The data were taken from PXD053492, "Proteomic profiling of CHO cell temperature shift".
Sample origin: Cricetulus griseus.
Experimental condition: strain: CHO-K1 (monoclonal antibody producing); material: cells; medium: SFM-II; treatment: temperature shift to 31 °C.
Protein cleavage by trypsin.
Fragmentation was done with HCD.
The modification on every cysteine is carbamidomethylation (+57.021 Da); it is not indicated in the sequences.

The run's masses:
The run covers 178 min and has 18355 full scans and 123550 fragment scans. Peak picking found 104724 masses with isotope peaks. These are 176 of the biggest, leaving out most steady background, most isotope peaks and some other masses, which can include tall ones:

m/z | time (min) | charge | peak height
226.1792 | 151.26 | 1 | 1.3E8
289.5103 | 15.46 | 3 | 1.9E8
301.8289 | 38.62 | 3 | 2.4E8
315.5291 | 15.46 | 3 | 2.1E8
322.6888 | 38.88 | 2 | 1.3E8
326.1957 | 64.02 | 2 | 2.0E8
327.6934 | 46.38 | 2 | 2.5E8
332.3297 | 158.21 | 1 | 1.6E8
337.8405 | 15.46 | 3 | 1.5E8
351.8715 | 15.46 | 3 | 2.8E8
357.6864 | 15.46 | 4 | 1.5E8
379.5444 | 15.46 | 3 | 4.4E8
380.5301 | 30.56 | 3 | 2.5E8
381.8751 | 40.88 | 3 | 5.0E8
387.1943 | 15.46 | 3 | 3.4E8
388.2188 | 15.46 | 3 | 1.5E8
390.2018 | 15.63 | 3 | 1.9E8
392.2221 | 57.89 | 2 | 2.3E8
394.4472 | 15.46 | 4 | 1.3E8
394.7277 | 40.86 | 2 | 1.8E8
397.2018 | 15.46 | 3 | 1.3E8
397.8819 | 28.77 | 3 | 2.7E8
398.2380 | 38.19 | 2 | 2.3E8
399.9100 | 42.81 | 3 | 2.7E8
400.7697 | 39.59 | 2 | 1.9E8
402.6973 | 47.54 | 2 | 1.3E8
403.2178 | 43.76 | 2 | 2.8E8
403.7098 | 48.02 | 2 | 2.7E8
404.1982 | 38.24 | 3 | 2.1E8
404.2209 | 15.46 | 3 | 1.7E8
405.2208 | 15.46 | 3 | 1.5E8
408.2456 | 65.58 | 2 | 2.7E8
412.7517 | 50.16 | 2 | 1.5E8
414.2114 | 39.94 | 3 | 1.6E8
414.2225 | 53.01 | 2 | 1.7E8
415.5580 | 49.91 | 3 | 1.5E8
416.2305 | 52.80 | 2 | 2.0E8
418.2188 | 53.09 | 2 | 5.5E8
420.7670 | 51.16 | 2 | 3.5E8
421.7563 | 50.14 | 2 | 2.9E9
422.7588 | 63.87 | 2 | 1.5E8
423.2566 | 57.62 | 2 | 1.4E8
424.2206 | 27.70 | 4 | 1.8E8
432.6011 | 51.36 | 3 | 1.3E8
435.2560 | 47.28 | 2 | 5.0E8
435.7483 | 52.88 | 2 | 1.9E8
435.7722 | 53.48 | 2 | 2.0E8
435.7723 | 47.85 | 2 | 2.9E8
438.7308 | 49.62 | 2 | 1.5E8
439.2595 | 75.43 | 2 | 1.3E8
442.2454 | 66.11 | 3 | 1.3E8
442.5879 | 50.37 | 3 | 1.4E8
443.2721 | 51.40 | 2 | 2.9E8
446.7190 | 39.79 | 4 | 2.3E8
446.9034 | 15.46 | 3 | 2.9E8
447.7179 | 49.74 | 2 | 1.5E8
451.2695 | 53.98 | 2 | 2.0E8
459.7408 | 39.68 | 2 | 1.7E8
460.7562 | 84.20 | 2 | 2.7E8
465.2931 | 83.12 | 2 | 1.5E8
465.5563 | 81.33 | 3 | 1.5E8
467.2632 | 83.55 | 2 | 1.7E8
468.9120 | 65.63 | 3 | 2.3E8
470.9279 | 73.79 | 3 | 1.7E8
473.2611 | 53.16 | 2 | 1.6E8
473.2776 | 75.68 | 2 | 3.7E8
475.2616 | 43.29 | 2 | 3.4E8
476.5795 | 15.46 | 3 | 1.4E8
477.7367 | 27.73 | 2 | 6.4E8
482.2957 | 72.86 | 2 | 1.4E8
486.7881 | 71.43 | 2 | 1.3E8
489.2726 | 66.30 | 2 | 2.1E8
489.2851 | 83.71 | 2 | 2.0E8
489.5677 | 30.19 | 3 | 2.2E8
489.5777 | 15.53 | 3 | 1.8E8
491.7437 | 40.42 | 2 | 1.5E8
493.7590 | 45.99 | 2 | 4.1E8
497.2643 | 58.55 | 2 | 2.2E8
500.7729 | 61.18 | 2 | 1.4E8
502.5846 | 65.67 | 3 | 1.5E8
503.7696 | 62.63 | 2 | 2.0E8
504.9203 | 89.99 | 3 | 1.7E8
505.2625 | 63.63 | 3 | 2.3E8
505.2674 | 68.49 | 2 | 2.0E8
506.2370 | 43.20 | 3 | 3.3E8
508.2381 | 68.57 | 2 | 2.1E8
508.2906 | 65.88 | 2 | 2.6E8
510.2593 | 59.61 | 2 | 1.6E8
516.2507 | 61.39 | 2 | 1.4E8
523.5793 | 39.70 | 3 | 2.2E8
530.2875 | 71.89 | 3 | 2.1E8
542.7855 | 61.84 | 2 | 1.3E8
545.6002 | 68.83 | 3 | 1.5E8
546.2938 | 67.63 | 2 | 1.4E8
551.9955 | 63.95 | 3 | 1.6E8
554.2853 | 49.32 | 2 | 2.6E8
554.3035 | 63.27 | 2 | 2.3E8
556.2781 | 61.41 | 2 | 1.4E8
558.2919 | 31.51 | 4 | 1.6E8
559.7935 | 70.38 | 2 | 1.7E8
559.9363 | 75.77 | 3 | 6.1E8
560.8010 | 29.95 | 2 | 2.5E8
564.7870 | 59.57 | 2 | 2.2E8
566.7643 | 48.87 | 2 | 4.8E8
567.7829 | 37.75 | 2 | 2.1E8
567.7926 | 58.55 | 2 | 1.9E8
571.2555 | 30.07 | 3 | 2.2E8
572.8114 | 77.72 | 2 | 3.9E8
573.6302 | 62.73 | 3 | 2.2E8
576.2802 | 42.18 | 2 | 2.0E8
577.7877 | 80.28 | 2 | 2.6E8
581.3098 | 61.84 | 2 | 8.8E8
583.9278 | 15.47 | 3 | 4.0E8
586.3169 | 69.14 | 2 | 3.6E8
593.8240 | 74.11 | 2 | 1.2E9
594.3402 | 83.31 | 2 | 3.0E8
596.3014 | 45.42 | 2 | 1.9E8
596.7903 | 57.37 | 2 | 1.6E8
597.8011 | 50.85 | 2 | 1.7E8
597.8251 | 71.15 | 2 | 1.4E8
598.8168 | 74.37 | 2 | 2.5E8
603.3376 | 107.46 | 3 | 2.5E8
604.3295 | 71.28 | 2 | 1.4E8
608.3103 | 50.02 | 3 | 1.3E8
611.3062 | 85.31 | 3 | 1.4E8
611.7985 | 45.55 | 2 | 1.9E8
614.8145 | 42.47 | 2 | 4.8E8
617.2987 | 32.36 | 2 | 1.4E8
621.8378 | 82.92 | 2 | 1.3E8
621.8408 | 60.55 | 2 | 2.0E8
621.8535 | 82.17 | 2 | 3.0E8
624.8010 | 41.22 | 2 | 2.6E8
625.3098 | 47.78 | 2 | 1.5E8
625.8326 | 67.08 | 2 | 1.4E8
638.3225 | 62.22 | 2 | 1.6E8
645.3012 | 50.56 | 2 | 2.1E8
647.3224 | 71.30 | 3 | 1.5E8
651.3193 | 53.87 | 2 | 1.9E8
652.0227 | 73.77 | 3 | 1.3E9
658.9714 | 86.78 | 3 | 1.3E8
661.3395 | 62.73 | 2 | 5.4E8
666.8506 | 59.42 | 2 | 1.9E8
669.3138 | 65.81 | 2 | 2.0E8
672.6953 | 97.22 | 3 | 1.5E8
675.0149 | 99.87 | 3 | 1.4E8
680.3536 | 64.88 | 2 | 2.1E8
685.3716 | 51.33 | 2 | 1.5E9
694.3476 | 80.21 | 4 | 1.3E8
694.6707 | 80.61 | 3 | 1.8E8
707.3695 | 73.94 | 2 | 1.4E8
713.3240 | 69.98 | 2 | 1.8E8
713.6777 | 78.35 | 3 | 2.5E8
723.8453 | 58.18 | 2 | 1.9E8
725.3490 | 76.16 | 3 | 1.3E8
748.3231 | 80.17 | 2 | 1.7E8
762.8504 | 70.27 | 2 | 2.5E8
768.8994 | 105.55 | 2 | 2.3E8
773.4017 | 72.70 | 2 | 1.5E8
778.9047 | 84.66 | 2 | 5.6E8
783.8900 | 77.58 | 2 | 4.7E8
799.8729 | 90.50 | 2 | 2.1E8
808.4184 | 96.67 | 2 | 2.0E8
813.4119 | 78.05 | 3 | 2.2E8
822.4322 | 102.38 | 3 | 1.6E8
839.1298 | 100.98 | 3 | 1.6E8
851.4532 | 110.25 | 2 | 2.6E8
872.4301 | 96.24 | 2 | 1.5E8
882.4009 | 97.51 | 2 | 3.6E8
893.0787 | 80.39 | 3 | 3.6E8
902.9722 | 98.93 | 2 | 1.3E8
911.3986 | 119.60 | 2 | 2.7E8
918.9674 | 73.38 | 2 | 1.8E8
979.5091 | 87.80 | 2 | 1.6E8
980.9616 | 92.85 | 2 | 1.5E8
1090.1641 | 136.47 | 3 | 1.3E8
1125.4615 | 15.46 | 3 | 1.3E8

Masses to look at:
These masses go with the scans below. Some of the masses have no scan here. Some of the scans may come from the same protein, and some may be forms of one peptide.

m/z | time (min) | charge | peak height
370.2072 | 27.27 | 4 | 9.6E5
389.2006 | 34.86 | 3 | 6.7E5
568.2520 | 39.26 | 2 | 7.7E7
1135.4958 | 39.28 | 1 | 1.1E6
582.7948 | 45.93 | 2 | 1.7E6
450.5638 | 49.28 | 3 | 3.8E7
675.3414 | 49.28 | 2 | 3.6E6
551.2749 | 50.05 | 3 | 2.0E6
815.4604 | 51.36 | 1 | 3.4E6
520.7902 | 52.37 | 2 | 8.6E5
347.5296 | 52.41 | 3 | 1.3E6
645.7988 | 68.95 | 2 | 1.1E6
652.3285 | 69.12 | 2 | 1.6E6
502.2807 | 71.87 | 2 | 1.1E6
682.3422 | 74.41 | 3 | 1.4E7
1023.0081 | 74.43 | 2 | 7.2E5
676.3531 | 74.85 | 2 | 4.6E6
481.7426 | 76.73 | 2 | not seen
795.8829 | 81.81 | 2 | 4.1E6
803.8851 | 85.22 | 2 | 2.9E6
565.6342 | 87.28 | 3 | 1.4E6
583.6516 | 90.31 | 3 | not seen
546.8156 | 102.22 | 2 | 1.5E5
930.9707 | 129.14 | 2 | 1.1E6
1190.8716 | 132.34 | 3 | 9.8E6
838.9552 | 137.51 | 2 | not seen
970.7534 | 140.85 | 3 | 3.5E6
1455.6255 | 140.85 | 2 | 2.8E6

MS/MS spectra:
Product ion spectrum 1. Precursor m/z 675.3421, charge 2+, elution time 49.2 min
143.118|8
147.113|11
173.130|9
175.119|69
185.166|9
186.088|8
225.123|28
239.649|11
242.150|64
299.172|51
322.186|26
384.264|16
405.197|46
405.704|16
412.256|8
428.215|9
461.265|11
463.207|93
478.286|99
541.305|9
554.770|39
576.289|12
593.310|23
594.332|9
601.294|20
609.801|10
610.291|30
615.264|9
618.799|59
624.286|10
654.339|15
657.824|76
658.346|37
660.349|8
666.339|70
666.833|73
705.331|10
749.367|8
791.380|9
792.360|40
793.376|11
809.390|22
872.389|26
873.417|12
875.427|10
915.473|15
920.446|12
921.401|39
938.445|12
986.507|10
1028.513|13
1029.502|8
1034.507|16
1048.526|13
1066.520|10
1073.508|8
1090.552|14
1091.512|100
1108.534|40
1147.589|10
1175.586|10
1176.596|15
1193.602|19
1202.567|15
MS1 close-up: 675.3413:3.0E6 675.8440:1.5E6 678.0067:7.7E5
Fragment ions: y1 at 175.12, y2 at 322.19, y3 at 478.29, y4 at 593.31, y6 at 809.39, y6(2+) at 405.20, y7 at 938.45, y9 at 1108.53, y9(2+) at 554.77, y10(2+) at 618.80, b2 at 242.15, b3 at 299.17, b4 at 412.26, b5 at 541.31, b8 at 872.39, b9 at 1028.51, b10 at 1175.59, y3-17 at 461.27, y4-17 at 576.29, y5-17 at 705.33, y6-18 at 791.38, y6-17 at 792.36, y7-17 at 921.40, y8-17 at 1034.51, y9-17 at 1091.51, y10-18(2+) at 609.80, y10-17(2+) at 610.29, b2-17 at 225.12, precursor-18(2+) at 666.34, precursor-17(2+) at 666.83, internal-QG at 186.09, internal-QGLE at 428.22
Potential peptides: {"LQGLESEDRFR": 0.99}

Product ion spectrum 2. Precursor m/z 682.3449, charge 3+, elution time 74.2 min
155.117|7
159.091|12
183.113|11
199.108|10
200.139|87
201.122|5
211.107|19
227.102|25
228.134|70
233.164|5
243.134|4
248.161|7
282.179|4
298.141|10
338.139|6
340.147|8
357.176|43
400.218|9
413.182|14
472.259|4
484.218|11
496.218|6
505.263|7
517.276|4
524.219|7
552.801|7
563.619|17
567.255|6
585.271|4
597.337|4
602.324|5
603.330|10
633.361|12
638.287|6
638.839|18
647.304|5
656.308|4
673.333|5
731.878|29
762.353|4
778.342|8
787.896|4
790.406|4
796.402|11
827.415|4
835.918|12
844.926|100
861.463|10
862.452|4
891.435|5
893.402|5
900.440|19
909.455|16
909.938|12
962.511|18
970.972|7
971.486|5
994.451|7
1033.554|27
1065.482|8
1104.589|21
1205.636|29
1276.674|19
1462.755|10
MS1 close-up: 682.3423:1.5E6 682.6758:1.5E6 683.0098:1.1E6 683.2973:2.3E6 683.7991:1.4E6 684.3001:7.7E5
Fragment ions: y2 at 248.16, y4 at 505.26, y5 at 633.36, y7 at 861.46, y8 at 962.51, y9 at 1033.55, y9(2+) at 517.28, y10 at 1104.59, y10(2+) at 552.80, y11 at 1205.64, y11(2+) at 603.33, y12 at 1276.67, y12(2+) at 638.84, y13 at 1462.76, y13(2+) at 731.88, y14(2+) at 796.40, y15(2+) at 844.93, y15(3+) at 563.62, y16(2+) at 909.46, b2 at 228.13, b3 at 357.18, y14-17(2+) at 787.90, y15-18(2+) at 835.92, y16-18(2+) at 900.44, b2-17 at 211.11, b3-17 at 340.15, b9-18 at 994.45, b10-18 at 1065.48, a2 at 200.14, internal-EP-28 at 199.11, internal-EP at 227.10, internal-LE at 243.13, internal-PEW at 413.18, internal-PEWA at 484.22, internal-PEWATA at 656.31, imm. W at 159.09
Potential peptides: {"NLEPEWATAATEVKEQTK": 0.99}

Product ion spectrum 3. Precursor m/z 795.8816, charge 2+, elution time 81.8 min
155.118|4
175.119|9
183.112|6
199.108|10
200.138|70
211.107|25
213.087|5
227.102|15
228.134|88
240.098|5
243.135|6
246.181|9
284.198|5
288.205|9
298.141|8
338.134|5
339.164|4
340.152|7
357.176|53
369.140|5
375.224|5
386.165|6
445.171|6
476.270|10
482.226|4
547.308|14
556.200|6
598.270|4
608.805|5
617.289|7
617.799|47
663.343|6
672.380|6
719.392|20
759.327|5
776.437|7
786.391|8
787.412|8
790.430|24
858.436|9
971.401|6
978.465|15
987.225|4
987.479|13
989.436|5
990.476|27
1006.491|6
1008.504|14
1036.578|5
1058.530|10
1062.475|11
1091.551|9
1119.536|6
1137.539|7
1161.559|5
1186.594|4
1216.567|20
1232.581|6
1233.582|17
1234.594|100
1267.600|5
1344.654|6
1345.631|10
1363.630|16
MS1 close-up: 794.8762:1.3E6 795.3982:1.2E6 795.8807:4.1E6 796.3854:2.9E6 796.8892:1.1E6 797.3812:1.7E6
Compared with scan 2, the neutral mass is about 454.26 Da lighter. Shared peaks include scan 2's b2 and b3. Shifted by that mass, divided by the ion's charge: scan 2's y13 to 1008.50 (y9 here), y15(2+) to 617.80 (y11(2+) here).
Fragment ions: y2 at 246.18, y3 at 375.22, y4 at 476.27, y5 at 547.31, y7 at 719.39, y8 at 790.43, y9 at 1008.50, y10 at 1137.54, y11 at 1234.59, y11(2+) at 617.80, y12 at 1363.63, b2 at 228.13, b3 at 357.18, y10-18 at 1119.54, y12-18 at 1345.63, b2-17 at 211.11, b3-18 at 339.16, b3-17 at 340.15, a2 at 200.14, internal-EP-28 at 199.11, internal-EP at 227.10, internal-LE at 243.14, internal-PEW[+31.9898] at 445.17
Potential peptides: {"NLEPEW[+31.9898]ATAATEVK": 0.90}

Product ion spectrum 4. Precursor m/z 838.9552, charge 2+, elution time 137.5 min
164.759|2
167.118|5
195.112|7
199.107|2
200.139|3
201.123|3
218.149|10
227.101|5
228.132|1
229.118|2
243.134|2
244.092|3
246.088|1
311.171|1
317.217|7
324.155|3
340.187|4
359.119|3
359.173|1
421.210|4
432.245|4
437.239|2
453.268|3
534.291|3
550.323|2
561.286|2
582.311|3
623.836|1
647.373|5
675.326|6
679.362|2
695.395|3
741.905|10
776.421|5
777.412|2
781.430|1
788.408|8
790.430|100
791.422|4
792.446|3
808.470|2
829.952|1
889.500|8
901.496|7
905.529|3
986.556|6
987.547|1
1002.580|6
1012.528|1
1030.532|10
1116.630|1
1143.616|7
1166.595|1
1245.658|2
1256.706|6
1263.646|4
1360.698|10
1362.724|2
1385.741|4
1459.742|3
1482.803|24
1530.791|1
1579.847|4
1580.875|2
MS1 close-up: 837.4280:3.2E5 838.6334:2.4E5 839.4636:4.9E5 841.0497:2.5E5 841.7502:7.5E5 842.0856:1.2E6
Fragment ions: y2 at 218.15, y3 at 317.22, y4 at 432.25, y5 at 561.29, y6 at 675.33, y7 at 788.41, y8 at 901.50, y9 at 1030.53, y10 at 1143.62, y11 at 1256.71, y12 at 1385.74, y13 at 1482.80, y13(2+) at 741.91, y14 at 1579.85, y14(2+) at 790.43, b2 at 195.11, b4 at 421.21, b5 at 534.29, b6 at 647.37, b7 at 776.42, b8 at 889.50, b9 at 1002.58, b10 at 1116.63, b11 at 1245.66, b12 at 1360.70, b13 at 1459.74, b14 at 1530.79, y2-18 at 200.14, y2-17 at 201.12, y9-18 at 1012.53, y14-18(2+) at 781.43, a2 at 167.12, precursor-18(2+) at 829.95, internal-PE-28 at 199.11, internal-PE at 227.10, internal-IN at 228.13, internal-EL at 243.13, internal-NE at 244.09, internal-PPE at 324.16, internal-PEL at 340.19, internal-NED at 359.12, internal-PPEL at 437.24, internal-PELL at 453.27, internal-PPELL at 550.32, internal-PELLE at 582.31, internal-PPELLE at 679.36, internal-PELLEI at 695.40
Potential peptides: {"PPPELLEIINEDVAK": 0.99}

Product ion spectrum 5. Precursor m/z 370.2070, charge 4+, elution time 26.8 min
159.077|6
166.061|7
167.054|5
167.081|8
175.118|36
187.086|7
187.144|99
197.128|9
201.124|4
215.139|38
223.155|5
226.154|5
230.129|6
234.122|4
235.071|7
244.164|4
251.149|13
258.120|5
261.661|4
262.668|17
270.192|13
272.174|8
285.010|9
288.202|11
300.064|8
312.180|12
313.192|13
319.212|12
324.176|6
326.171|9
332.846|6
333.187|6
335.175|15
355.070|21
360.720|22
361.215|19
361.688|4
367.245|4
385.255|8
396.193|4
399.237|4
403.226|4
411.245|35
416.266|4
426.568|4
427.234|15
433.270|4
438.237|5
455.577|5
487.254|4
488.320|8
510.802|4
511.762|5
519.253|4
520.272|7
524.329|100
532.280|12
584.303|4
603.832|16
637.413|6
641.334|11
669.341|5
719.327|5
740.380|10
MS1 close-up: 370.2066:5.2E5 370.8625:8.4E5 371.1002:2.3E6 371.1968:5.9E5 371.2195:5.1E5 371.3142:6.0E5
Fragment ions: y4 at 433.27, y9(2+) at 510.80, y11(2+) at 603.83, y12(3+) at 426.57, y13(3+) at 455.58, b2 at 201.12, a3 at 244.16
Potential peptides: {"LSAADHSLHLSKAK": 0.90}

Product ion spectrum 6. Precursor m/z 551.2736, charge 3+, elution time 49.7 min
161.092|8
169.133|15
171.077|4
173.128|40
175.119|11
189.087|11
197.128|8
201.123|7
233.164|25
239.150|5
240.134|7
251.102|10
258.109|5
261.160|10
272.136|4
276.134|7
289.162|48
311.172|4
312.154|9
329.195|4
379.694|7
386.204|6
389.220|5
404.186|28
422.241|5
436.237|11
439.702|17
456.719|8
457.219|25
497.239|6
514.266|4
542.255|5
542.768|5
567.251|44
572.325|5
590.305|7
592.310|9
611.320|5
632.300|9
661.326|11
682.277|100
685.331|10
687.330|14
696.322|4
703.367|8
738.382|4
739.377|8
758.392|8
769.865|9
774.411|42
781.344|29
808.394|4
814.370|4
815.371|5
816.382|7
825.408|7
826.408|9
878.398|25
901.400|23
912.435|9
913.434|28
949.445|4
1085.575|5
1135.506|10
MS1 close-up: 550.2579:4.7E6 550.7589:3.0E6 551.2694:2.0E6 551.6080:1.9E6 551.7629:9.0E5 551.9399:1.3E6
Fragment ions: y1 at 175.12, y3 at 289.16, y4 at 404.19, y5 at 567.25, y6 at 682.28, y7 at 781.34, y8 at 878.40, y8(2+) at 439.70, y9 at 949.45, y11 at 1135.51, y12(2+) at 632.30, y13(2+) at 696.32, y14(2+) at 769.87, b2 at 261.16, b3 at 389.22, b6 at 703.37, b7 at 774.41, b8(2+) at 436.24, b10 at 1085.58, y3-17 at 272.14, y13-18(2+) at 687.33, a2 at 233.16, precursor(2+) at 826.41, internal-PV-28 at 169.13, internal-PV at 197.13, internal-GEA at 258.11, internal-FQ at 276.13, internal-PVD at 312.15, internal-KGEA at 386.20
Potential peptides: {"IFQKGEAPVDYDGGR": 0.99}

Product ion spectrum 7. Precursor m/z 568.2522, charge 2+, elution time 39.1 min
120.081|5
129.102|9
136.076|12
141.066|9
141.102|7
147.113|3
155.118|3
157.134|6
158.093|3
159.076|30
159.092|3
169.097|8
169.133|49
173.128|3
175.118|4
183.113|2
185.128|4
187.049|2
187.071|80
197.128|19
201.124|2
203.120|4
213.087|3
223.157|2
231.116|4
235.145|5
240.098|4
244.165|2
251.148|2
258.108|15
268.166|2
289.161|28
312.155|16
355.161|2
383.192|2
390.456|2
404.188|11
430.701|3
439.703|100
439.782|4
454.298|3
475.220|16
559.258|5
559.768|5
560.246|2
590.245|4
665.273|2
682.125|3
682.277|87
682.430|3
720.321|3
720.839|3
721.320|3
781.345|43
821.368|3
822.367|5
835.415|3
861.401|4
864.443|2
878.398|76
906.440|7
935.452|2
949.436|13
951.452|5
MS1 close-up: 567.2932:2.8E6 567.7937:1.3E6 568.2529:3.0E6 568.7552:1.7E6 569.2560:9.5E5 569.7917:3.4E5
Relative to scan 6, the neutral mass is about 516.31 Da lighter. Shared peaks include that scan's y1, y3, y4, y6, y7, y8, y8(2+) and y9. Shifted by that mass: that scan's b7 to 258.11 (b3 here).
Fragment ions: y1 at 175.12, y3 at 289.16, y4 at 404.19, y6 at 682.28, y7 at 781.35, y8 at 878.40, y8(2+) at 439.70, y9 at 949.44, y9(2+) at 475.22, b2 at 187.07, b3 at 258.11, b4 at 355.16, y1-17 at 158.09, y8-18(2+) at 430.70, b3-18 at 240.10, a2 at 159.08, internal-AP-28 at 141.10, internal-AP at 169.10, internal-PV-28 at 169.13, internal-PV at 197.13, internal-APV at 268.17, internal-PVD at 312.16, internal-APVD at 383.19, internal-PVDYD at 590.25, imm. Y at 136.08
Potential peptides: {"GEAPVDYDGGR": 0.99}

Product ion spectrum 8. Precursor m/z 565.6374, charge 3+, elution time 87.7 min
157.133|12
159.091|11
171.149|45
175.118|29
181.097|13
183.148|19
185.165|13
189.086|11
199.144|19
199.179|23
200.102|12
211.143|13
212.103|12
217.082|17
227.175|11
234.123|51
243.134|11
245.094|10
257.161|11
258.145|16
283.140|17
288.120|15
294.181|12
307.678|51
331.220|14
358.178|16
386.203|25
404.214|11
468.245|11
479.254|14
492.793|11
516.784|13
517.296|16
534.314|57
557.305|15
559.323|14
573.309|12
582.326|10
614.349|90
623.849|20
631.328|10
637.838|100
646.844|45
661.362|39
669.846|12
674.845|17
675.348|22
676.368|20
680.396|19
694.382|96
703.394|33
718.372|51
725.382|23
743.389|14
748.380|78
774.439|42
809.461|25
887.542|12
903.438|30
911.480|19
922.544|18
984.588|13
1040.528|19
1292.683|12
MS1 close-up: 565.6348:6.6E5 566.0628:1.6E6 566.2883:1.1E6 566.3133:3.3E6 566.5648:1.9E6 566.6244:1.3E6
Fragment ions: y1 at 175.12, y7 at 809.46, y8 at 922.54, b2 at 200.10
Potential peptides: {"AQEGLCLIGDHVLLR via the M+1 peak": 0.45, "SPRSPSGHPHARRPR": 0.10}

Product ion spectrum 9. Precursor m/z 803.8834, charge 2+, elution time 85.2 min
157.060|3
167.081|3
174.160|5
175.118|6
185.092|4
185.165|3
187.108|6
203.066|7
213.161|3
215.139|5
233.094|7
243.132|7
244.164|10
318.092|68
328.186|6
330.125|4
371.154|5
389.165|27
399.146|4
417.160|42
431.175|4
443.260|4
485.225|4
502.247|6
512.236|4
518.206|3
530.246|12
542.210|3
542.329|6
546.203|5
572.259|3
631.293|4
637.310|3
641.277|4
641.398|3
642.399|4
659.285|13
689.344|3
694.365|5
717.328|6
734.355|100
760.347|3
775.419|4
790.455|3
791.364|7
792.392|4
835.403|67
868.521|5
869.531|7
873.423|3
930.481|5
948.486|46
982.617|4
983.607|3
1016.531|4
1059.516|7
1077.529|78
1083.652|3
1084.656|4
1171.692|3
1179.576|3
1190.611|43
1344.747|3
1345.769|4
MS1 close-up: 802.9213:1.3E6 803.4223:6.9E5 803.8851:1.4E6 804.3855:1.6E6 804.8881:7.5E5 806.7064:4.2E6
Fragment ions: y1 at 175.12, y6 at 734.36, y7 at 835.40, y8 at 948.49, y9 at 1077.53, y10 at 1190.61, b2 at 203.07, b3 at 318.09, b4 at 417.16, b5 at 530.25, b6 at 659.29, b8 at 873.42, y6-17 at 717.33, y8-18 at 930.48, y9-18 at 1059.52, b4-18 at 399.15, b5-18 at 512.24, b6-18 at 641.28, a4 at 389.17, a5 at 502.25, a6 at 631.29, internal-PS-18 at 167.08, internal-PS at 185.09, internal-VI-28 at 185.17, internal-VI at 213.16, internal-LT at 215.14, internal-IE at 243.13, internal-DVI at 328.19
Potential peptides: {"SDDVIELTPSNFNR": 0.99}

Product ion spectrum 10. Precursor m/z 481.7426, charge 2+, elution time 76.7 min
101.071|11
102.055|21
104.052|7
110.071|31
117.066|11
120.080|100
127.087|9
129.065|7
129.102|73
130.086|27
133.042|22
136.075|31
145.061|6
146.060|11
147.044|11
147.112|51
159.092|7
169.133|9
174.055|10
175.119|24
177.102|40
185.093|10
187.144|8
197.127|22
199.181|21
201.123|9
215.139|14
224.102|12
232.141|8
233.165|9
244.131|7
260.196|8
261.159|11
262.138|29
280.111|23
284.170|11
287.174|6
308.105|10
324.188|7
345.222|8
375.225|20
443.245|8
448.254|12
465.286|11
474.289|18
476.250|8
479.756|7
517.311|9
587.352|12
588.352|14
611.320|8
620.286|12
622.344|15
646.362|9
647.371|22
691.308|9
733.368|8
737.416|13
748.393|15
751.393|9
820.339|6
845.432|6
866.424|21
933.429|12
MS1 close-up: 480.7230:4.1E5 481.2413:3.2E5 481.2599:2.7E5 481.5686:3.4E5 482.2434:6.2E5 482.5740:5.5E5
Fragment ions: none
Potential peptides: no reliable match

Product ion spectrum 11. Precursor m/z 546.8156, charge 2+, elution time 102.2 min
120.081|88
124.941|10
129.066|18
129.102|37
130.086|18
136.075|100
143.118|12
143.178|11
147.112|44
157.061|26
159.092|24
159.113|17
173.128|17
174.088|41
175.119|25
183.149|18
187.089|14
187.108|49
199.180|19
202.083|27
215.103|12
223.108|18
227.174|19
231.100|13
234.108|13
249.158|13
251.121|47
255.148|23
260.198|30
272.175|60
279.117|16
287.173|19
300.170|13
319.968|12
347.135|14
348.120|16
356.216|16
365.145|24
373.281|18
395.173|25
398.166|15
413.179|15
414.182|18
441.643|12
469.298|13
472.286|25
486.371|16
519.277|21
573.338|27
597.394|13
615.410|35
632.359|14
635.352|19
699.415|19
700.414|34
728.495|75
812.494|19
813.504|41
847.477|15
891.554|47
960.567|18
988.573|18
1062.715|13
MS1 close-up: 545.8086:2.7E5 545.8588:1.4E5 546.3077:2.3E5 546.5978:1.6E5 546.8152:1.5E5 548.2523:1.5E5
Fragment ions: y1 at 147.11, y2 at 260.20, y3 at 373.28, y4 at 486.37, y5 at 615.41, y6 at 728.50, y7 at 891.55, b2 at 202.08, b3 at 365.15, y1-18 at 129.10, y1-17 at 130.09, y5-18 at 597.39, y8-18 at 960.57, b3-18 at 347.14, b3-17 at 348.12, a2 at 174.09, internal-LEI at 356.22, imm. Y at 136.08
Potential peptides: {"NSYLEILLK": 0.99}

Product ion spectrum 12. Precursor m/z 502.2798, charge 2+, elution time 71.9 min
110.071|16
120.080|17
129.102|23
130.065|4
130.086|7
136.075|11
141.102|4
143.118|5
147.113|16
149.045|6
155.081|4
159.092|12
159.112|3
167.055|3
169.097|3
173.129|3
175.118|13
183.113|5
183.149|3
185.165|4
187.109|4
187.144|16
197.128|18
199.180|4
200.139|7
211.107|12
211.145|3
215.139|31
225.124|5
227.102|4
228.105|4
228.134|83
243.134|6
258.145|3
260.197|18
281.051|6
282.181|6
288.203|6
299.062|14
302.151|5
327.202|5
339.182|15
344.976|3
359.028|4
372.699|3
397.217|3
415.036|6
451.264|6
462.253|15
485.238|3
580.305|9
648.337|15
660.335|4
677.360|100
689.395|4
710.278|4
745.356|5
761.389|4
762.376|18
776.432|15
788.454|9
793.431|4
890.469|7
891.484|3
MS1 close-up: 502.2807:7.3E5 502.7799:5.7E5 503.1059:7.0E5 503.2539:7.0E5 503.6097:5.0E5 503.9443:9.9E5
Fragment ions: y1 at 175.12, y2 at 288.20, y3 at 451.26, y4 at 580.31, y5 at 677.36, y5(2+) at 339.18, y6 at 776.43, y7 at 890.47, b2 at 228.13, b3 at 327.20, y5-17 at 660.34, b2-17 at 211.11, a2 at 200.14, internal-VP at 197.13, internal-PE at 227.10, imm. Y at 136.08
Potential peptides: {"LNVPEYLR": 0.99}

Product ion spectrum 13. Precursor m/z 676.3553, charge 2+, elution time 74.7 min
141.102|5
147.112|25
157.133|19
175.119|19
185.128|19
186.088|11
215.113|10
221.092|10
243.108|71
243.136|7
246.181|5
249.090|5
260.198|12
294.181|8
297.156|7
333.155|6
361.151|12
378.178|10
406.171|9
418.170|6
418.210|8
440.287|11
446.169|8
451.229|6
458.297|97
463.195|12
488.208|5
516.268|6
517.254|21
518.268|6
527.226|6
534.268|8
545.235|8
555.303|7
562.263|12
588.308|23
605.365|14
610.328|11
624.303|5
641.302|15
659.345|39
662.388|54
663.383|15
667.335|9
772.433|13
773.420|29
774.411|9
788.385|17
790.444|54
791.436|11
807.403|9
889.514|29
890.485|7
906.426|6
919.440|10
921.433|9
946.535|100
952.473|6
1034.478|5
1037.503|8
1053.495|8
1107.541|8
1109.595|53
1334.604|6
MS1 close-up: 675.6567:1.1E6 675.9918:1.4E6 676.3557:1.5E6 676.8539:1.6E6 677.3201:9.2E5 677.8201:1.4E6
Fragment ions: y1 at 147.11, y2 at 260.20, y4 at 458.30, y5 at 605.37, y6 at 662.39, y7 at 790.44, y8 at 889.51, y9 at 946.54, y10 at 1109.60, y10(2+) at 555.30, b3 at 243.11, b4 at 406.17, b5 at 463.20, b6 at 562.26, y4-18 at 440.29, y7-18 at 772.43, y7-17 at 773.42, y11-18(2+) at 610.33, b5-17 at 446.17, b6-17 at 545.24, a3 at 215.11, a4 at 378.18, a6 at 534.27, internal-GQ at 186.09, internal-YG at 221.09, internal-QGF at 333.16
Potential peptides: {"GGQYGVQGFPTIK": 0.99}

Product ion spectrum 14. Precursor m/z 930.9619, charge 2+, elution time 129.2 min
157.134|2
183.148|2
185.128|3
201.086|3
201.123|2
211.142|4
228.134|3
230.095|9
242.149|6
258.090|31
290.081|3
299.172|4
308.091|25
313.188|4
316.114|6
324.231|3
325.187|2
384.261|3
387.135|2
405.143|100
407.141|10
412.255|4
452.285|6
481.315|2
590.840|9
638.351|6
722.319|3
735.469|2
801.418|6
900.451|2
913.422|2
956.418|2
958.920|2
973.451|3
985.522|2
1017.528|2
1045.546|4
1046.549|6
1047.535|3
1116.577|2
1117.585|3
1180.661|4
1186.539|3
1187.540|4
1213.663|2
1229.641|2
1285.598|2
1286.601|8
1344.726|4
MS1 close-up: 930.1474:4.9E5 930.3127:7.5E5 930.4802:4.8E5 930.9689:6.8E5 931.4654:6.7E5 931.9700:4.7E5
Fragment ions: none
Potential peptides: no reliable match

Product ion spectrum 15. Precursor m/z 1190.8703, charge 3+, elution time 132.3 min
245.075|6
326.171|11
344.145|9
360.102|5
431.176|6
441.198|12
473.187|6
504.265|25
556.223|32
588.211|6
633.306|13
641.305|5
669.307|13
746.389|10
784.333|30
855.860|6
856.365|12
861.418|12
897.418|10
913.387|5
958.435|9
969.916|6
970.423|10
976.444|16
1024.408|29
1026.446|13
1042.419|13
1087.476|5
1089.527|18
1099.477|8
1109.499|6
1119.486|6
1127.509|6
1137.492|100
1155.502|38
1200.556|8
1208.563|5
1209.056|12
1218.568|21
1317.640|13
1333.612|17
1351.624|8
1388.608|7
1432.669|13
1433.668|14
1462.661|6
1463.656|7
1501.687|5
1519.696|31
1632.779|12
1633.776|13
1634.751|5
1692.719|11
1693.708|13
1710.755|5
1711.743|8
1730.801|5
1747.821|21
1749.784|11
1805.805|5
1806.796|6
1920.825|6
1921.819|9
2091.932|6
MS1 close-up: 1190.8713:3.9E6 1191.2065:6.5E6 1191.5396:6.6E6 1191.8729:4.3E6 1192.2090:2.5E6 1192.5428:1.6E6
Fragment ions: y4 at 504.27, y5 at 633.31, y6 at 746.39, y7 at 861.42, y8 at 976.44, y9 at 1089.53, y10 at 1218.57, y11 at 1317.64, y12 at 1432.67, y13 at 1519.70, y14 at 1632.78, y15 at 1747.82, y21(2+) at 1208.56, b7 at 856.37, b8 at 913.39, b9 at 1042.42, b10 at 1155.50, b12 at 1351.62, b15(2+) at 855.86, b17(2+) at 969.92, y8-18 at 958.44, y10-18 at 1200.56, y13-18 at 1501.69, y15-17 at 1730.80, b9-18 at 1024.41, b10-18 at 1137.49, b12-18 at 1333.61, b13-18 at 1462.66, b13-17 at 1463.66, b15-18 at 1692.72, b15-17 at 1693.71, b16-18 at 1805.81, b16-17 at 1806.80, b17-18 at 1920.83, b17-17 at 1921.82, b30-17(2+) at 1711.74, a10 at 1127.51, internal-ED at 245.08, internal-PVE at 326.17, internal-VED at 344.15, internal-EDD at 360.10, internal-DLSD at 431.18, internal-PVED at 441.20, internal-EDDI at 473.19, internal-PVEDD at 556.22, internal-PVEDDI at 669.31, b17(2+) isotope at 970.42, y21(2+) isotope at 1209.06, y12 isotope at 1433.67, y14 isotope at 1633.78
Potential peptides: {"EPWDGRDGELPVEDDIDLSDVELDDLEKDEL": 0.99}

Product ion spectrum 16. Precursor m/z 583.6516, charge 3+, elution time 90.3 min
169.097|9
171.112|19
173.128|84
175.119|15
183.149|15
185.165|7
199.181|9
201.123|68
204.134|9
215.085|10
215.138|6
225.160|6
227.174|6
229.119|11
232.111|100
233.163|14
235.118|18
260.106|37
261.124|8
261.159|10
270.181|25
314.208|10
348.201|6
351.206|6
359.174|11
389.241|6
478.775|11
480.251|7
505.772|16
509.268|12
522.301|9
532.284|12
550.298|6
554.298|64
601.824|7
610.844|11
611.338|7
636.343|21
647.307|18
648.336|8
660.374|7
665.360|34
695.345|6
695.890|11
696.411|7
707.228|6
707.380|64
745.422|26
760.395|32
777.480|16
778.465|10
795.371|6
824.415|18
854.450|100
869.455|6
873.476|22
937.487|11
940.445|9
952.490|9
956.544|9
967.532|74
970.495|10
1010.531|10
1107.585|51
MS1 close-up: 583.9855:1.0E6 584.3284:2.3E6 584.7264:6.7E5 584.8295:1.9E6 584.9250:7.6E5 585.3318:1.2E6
Fragment ions: y1 at 175.12, y6 at 532.28, y7 at 647.31, y8 at 760.40, y9 at 873.48, y10 at 1010.53, y10(2+) at 505.77, y11 at 1107.59, y11(2+) at 554.30, y12(2+) at 610.84, y13(2+) at 660.37, y14(2+) at 695.89, y15(2+) at 745.42, b2 at 260.11, b3 at 359.17, y12-18(2+) at 601.82, a2 at 232.11, internal-VVA at 270.18, internal-LPH at 348.20
Potential peptides: {"CVVAVLPHILDTGAAGR": 0.99}

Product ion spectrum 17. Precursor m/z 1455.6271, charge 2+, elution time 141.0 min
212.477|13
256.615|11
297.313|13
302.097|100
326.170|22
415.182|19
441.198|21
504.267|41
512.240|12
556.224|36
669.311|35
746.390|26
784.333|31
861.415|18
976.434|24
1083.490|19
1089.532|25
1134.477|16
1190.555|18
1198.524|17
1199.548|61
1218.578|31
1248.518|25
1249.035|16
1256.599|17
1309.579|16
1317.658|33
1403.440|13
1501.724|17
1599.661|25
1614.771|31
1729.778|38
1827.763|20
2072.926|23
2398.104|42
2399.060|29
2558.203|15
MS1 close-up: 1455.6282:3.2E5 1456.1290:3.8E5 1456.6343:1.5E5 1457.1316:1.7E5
Relative to scan 15, this peptide measures about 660.35 Da lighter. The peaks in common include scan 15's y4, y6, y7, y8, y9, y10 and y11.
Fragment ions: y4 at 504.27, y6 at 746.39, y7 at 861.42, y8 at 976.43, y9 at 1089.53, y10 at 1218.58, y11 at 1317.66, y13 at 1599.66, y15 at 1827.76, y20 at 2399.06, b3 at 302.10, b4 at 415.18, b5 at 512.24, b10 at 1083.49, b11 at 1198.52, y14-98 at 1614.77, y15-98 at 1729.78, y18-98 at 2072.93, y21-98 at 2398.10, y21-98(2+) at 1199.55, internal-PVE at 326.17, internal-PVED at 441.20, internal-PVEDD at 556.22, internal-PVEDDI at 669.31
Potential peptides: {"DGELPVEDDIDLS[+79.9663]DVELDDLEKDEL": 0.95}

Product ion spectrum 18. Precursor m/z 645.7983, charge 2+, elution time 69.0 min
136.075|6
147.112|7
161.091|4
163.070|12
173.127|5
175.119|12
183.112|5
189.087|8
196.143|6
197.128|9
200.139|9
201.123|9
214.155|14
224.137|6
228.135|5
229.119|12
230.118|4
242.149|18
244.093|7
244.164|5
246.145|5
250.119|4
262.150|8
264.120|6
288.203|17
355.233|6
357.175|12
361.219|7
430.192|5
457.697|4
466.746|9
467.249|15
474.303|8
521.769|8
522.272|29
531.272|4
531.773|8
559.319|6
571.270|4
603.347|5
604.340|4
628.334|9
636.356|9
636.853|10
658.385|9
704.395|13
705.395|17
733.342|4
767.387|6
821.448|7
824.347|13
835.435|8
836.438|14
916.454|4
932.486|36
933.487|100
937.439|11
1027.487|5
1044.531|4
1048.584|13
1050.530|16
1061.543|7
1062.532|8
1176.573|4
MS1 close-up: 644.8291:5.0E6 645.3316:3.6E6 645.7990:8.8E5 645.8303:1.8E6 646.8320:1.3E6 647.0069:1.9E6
Fragment ions: y2 at 163.07, y3 at 264.12, b4 at 430.19, b8(2+) at 457.70, b9 at 1027.49
Potential peptides: {"GKEDPWNSITSG": 0.65}

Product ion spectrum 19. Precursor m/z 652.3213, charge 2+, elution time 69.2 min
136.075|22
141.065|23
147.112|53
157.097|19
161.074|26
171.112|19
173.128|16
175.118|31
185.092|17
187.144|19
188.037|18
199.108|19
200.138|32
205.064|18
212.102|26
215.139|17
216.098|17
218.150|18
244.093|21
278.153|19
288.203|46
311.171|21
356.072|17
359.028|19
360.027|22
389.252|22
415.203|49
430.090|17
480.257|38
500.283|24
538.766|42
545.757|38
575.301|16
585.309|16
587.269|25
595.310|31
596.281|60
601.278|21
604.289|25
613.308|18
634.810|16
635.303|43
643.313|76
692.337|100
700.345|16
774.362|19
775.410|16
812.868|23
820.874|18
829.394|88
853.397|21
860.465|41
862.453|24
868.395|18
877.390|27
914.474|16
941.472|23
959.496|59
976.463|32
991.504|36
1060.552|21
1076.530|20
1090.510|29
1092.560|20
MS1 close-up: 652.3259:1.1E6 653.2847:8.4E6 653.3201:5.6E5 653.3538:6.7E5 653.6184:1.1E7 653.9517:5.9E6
Fragment ions: y1 at 147.11, y5 at 575.30, y7 at 775.41, y8 at 862.45, y9 at 959.50, y9(2+) at 480.26, y10 at 1060.55, b2 at 244.09, a2 at 216.10, precursor-18(2+) at 643.31
Potential peptides: {"QDTPSSLEDALK": 0.98}

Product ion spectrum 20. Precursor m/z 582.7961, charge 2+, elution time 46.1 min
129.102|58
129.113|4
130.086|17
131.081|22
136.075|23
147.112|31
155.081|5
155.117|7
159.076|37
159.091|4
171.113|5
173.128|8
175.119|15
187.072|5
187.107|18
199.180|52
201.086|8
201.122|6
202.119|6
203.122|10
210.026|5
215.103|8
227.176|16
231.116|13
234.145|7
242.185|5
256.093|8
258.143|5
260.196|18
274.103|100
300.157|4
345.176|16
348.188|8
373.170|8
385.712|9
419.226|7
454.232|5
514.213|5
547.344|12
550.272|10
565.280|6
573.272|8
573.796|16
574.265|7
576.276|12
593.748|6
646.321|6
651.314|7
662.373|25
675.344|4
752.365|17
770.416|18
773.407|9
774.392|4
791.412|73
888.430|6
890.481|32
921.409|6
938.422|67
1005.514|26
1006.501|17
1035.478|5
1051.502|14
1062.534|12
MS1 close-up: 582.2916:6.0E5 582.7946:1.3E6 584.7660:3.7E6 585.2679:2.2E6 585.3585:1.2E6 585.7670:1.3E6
Fragment ions: y1 at 147.11, y2 at 234.15, y3 at 348.19, y4 at 419.23, y5 at 550.27, y6 at 651.31, y7 at 752.37, y9 at 938.42, y10 at 1051.50, b2 at 227.18, y1-18 at 129.10, y1-17 at 130.09, y9-17 at 921.41, a2 at 199.18, precursor-18(2+) at 573.80, internal-LGE at 300.16
Potential peptides: {"LLGETTMANSK": 0.99}
Another precursor seems to contribute: TGDVEDSTVLK, 2+, precursor 582.29. Ions: b2 at 159.08, y2 at 260.20, b3 at 274.10, b4 at 373.17, y5 at 547.34, y6 at 662.37, y7 at 791.41, y8 at 890.48, y9 at 1005.51, y10 at 1062.53

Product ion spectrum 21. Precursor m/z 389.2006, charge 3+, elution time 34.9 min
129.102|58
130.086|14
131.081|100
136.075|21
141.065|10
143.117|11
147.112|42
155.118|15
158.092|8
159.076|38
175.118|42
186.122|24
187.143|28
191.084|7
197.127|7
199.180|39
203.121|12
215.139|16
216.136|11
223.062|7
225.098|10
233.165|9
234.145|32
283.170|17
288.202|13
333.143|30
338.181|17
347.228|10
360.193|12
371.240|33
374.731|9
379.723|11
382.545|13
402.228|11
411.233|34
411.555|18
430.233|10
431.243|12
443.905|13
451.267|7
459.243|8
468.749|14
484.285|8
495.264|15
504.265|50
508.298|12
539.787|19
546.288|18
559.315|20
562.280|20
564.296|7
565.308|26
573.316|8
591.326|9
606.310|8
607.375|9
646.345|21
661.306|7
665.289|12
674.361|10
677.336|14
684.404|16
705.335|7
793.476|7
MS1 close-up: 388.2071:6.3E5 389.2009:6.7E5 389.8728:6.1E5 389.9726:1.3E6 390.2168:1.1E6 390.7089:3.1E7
Fragment ions: y1 at 147.11, y2 at 234.15, y3 at 347.23, y4 at 484.29, y6 at 684.40, y7(2+) at 411.23, y8(2+) at 468.75, y9(2+) at 504.27, y10(2+) at 539.79, y10(3+) at 360.19, b2 at 159.08, y1-18 at 129.10, y1-17 at 130.09, y2-18 at 216.14, y7-18(2+) at 402.23, y9-18(2+) at 495.26, b2-18 at 141.07, a2 at 131.08, internal-HSL at 338.18, internal-SLHL at 451.27
Potential peptides: {"SAADHSLHLSK": 0.99}

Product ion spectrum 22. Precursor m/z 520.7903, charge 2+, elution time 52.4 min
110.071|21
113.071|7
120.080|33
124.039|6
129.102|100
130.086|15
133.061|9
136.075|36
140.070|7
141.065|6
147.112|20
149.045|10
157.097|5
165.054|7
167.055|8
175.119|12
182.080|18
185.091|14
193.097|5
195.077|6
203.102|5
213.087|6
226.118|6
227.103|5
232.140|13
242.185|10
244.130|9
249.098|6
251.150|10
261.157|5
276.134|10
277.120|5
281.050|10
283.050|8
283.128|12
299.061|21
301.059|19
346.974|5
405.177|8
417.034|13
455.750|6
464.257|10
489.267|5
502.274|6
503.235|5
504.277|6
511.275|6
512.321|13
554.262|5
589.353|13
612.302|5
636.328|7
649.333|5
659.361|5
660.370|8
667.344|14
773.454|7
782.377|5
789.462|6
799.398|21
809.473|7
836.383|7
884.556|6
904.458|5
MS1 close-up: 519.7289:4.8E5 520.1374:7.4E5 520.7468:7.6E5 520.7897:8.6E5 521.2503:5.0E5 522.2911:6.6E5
Fragment ions: y1 at 133.06, y4 at 489.27, y5 at 636.33, y6 at 799.40, b2 at 242.19, b5 at 667.34, y6-17 at 782.38, b5-18 at 649.33, internal-KYFD at 554.26, imm. F at 120.08, imm. Y at 136.08
Potential peptides: {"LKYFDKLN": 0.95}

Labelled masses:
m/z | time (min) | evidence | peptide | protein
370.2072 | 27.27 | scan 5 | LSAADHSLHLSKAK | Prdx4
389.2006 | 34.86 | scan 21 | SAADHSLHLSK | Prdx4
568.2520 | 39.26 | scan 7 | GEAPVDYDGGR | Pdia6
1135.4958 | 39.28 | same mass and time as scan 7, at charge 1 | GEAPVDYDGGR | Pdia6
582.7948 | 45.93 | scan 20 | LLGETTMANSK | Kinetochore-associated protein 1 isoform X4 (A0A9J7FYE9)
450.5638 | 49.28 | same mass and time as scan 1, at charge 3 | LQGLESEDRFR | Prdx4
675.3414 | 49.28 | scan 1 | LQGLESEDRFR | Prdx4
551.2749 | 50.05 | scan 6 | IFQKGEAPVDYDGGR | Pdia6
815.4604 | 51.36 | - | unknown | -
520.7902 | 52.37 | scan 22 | LKYFDKLN | Prdx4
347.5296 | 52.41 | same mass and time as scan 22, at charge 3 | LKYFDKLN | Prdx4
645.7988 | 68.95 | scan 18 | GKEDPWNSITSG (uncertain) | Timm17b, if the peptide is right
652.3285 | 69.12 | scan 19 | QDTPSSLEDALK | Kinetochore-associated protein 1 isoform X4 (A0A9J7FYE9)
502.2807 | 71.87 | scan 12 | LNVPEYLR | Kinetochore-associated protein 1 isoform X4 (A0A9J7FYE9)
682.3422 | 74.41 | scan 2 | NLEPEWATAATEVKEQTK | Pdia6
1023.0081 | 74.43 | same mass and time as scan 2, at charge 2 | NLEPEWATAATEVKEQTK | Pdia6
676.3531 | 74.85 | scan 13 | GGQYGVQGFPTIK | Pdia6
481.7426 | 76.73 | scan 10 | unknown | -
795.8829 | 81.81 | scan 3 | NLEPEW[+31.9898]ATAATEVK | Pdia6
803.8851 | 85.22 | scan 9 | SDDVIELTPSNFNR | Pdia6
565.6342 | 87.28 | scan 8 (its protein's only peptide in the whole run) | AQEGLCLIGDHVLLR via the M+1 peak (only a guess) | Helz2, if the peptide is right (rests on one peptide)
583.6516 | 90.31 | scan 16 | CVVAVLPHILDTGAAGR | Pdia6
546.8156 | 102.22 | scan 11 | NSYLEILLK | Pdia6
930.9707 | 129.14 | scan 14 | unknown | -
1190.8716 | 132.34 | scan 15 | EPWDGRDGELPVEDDIDLSDVELDDLEKDEL | Pdia6
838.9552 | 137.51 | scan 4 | PPPELLEIINEDVAK | Pdia6
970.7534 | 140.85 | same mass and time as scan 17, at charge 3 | DGELPVEDDIDLS[+79.9663]DVELDDLEKDEL | Pdia6
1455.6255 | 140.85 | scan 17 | DGELPVEDDIDLS[+79.9663]DVELDDLEKDEL | Pdia6

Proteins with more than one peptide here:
- Scans 1, 5, 21 and 22: 4 peptides of thioredoxin-dependent peroxiredoxin (Prdx4, A0A9J7GJH0). These scans cover residues 38-48, 70-83 and 292-299 of its 299 residues.
- Scans 2, 3, 4, 6, 7, 9, 11, 13, 15, 16 and 17: 11 peptides of Protein disulfide-isomerase A6 (Pdia6, A0A8C2MCQ6). These scans cover residues 29-42, 95-107, 200-217, 247-261, 279-293, 302-327 and 415-445 of its 445 residues.
- Scans 12, 19 and 20: 3 peptides of Kinetochore-associated protein 1 isoform X4 (LOC100766053, A0A9J7FYE9). These scans cover residues 870-881, 1300-1310 and 1756-1763 of its 2229 residues.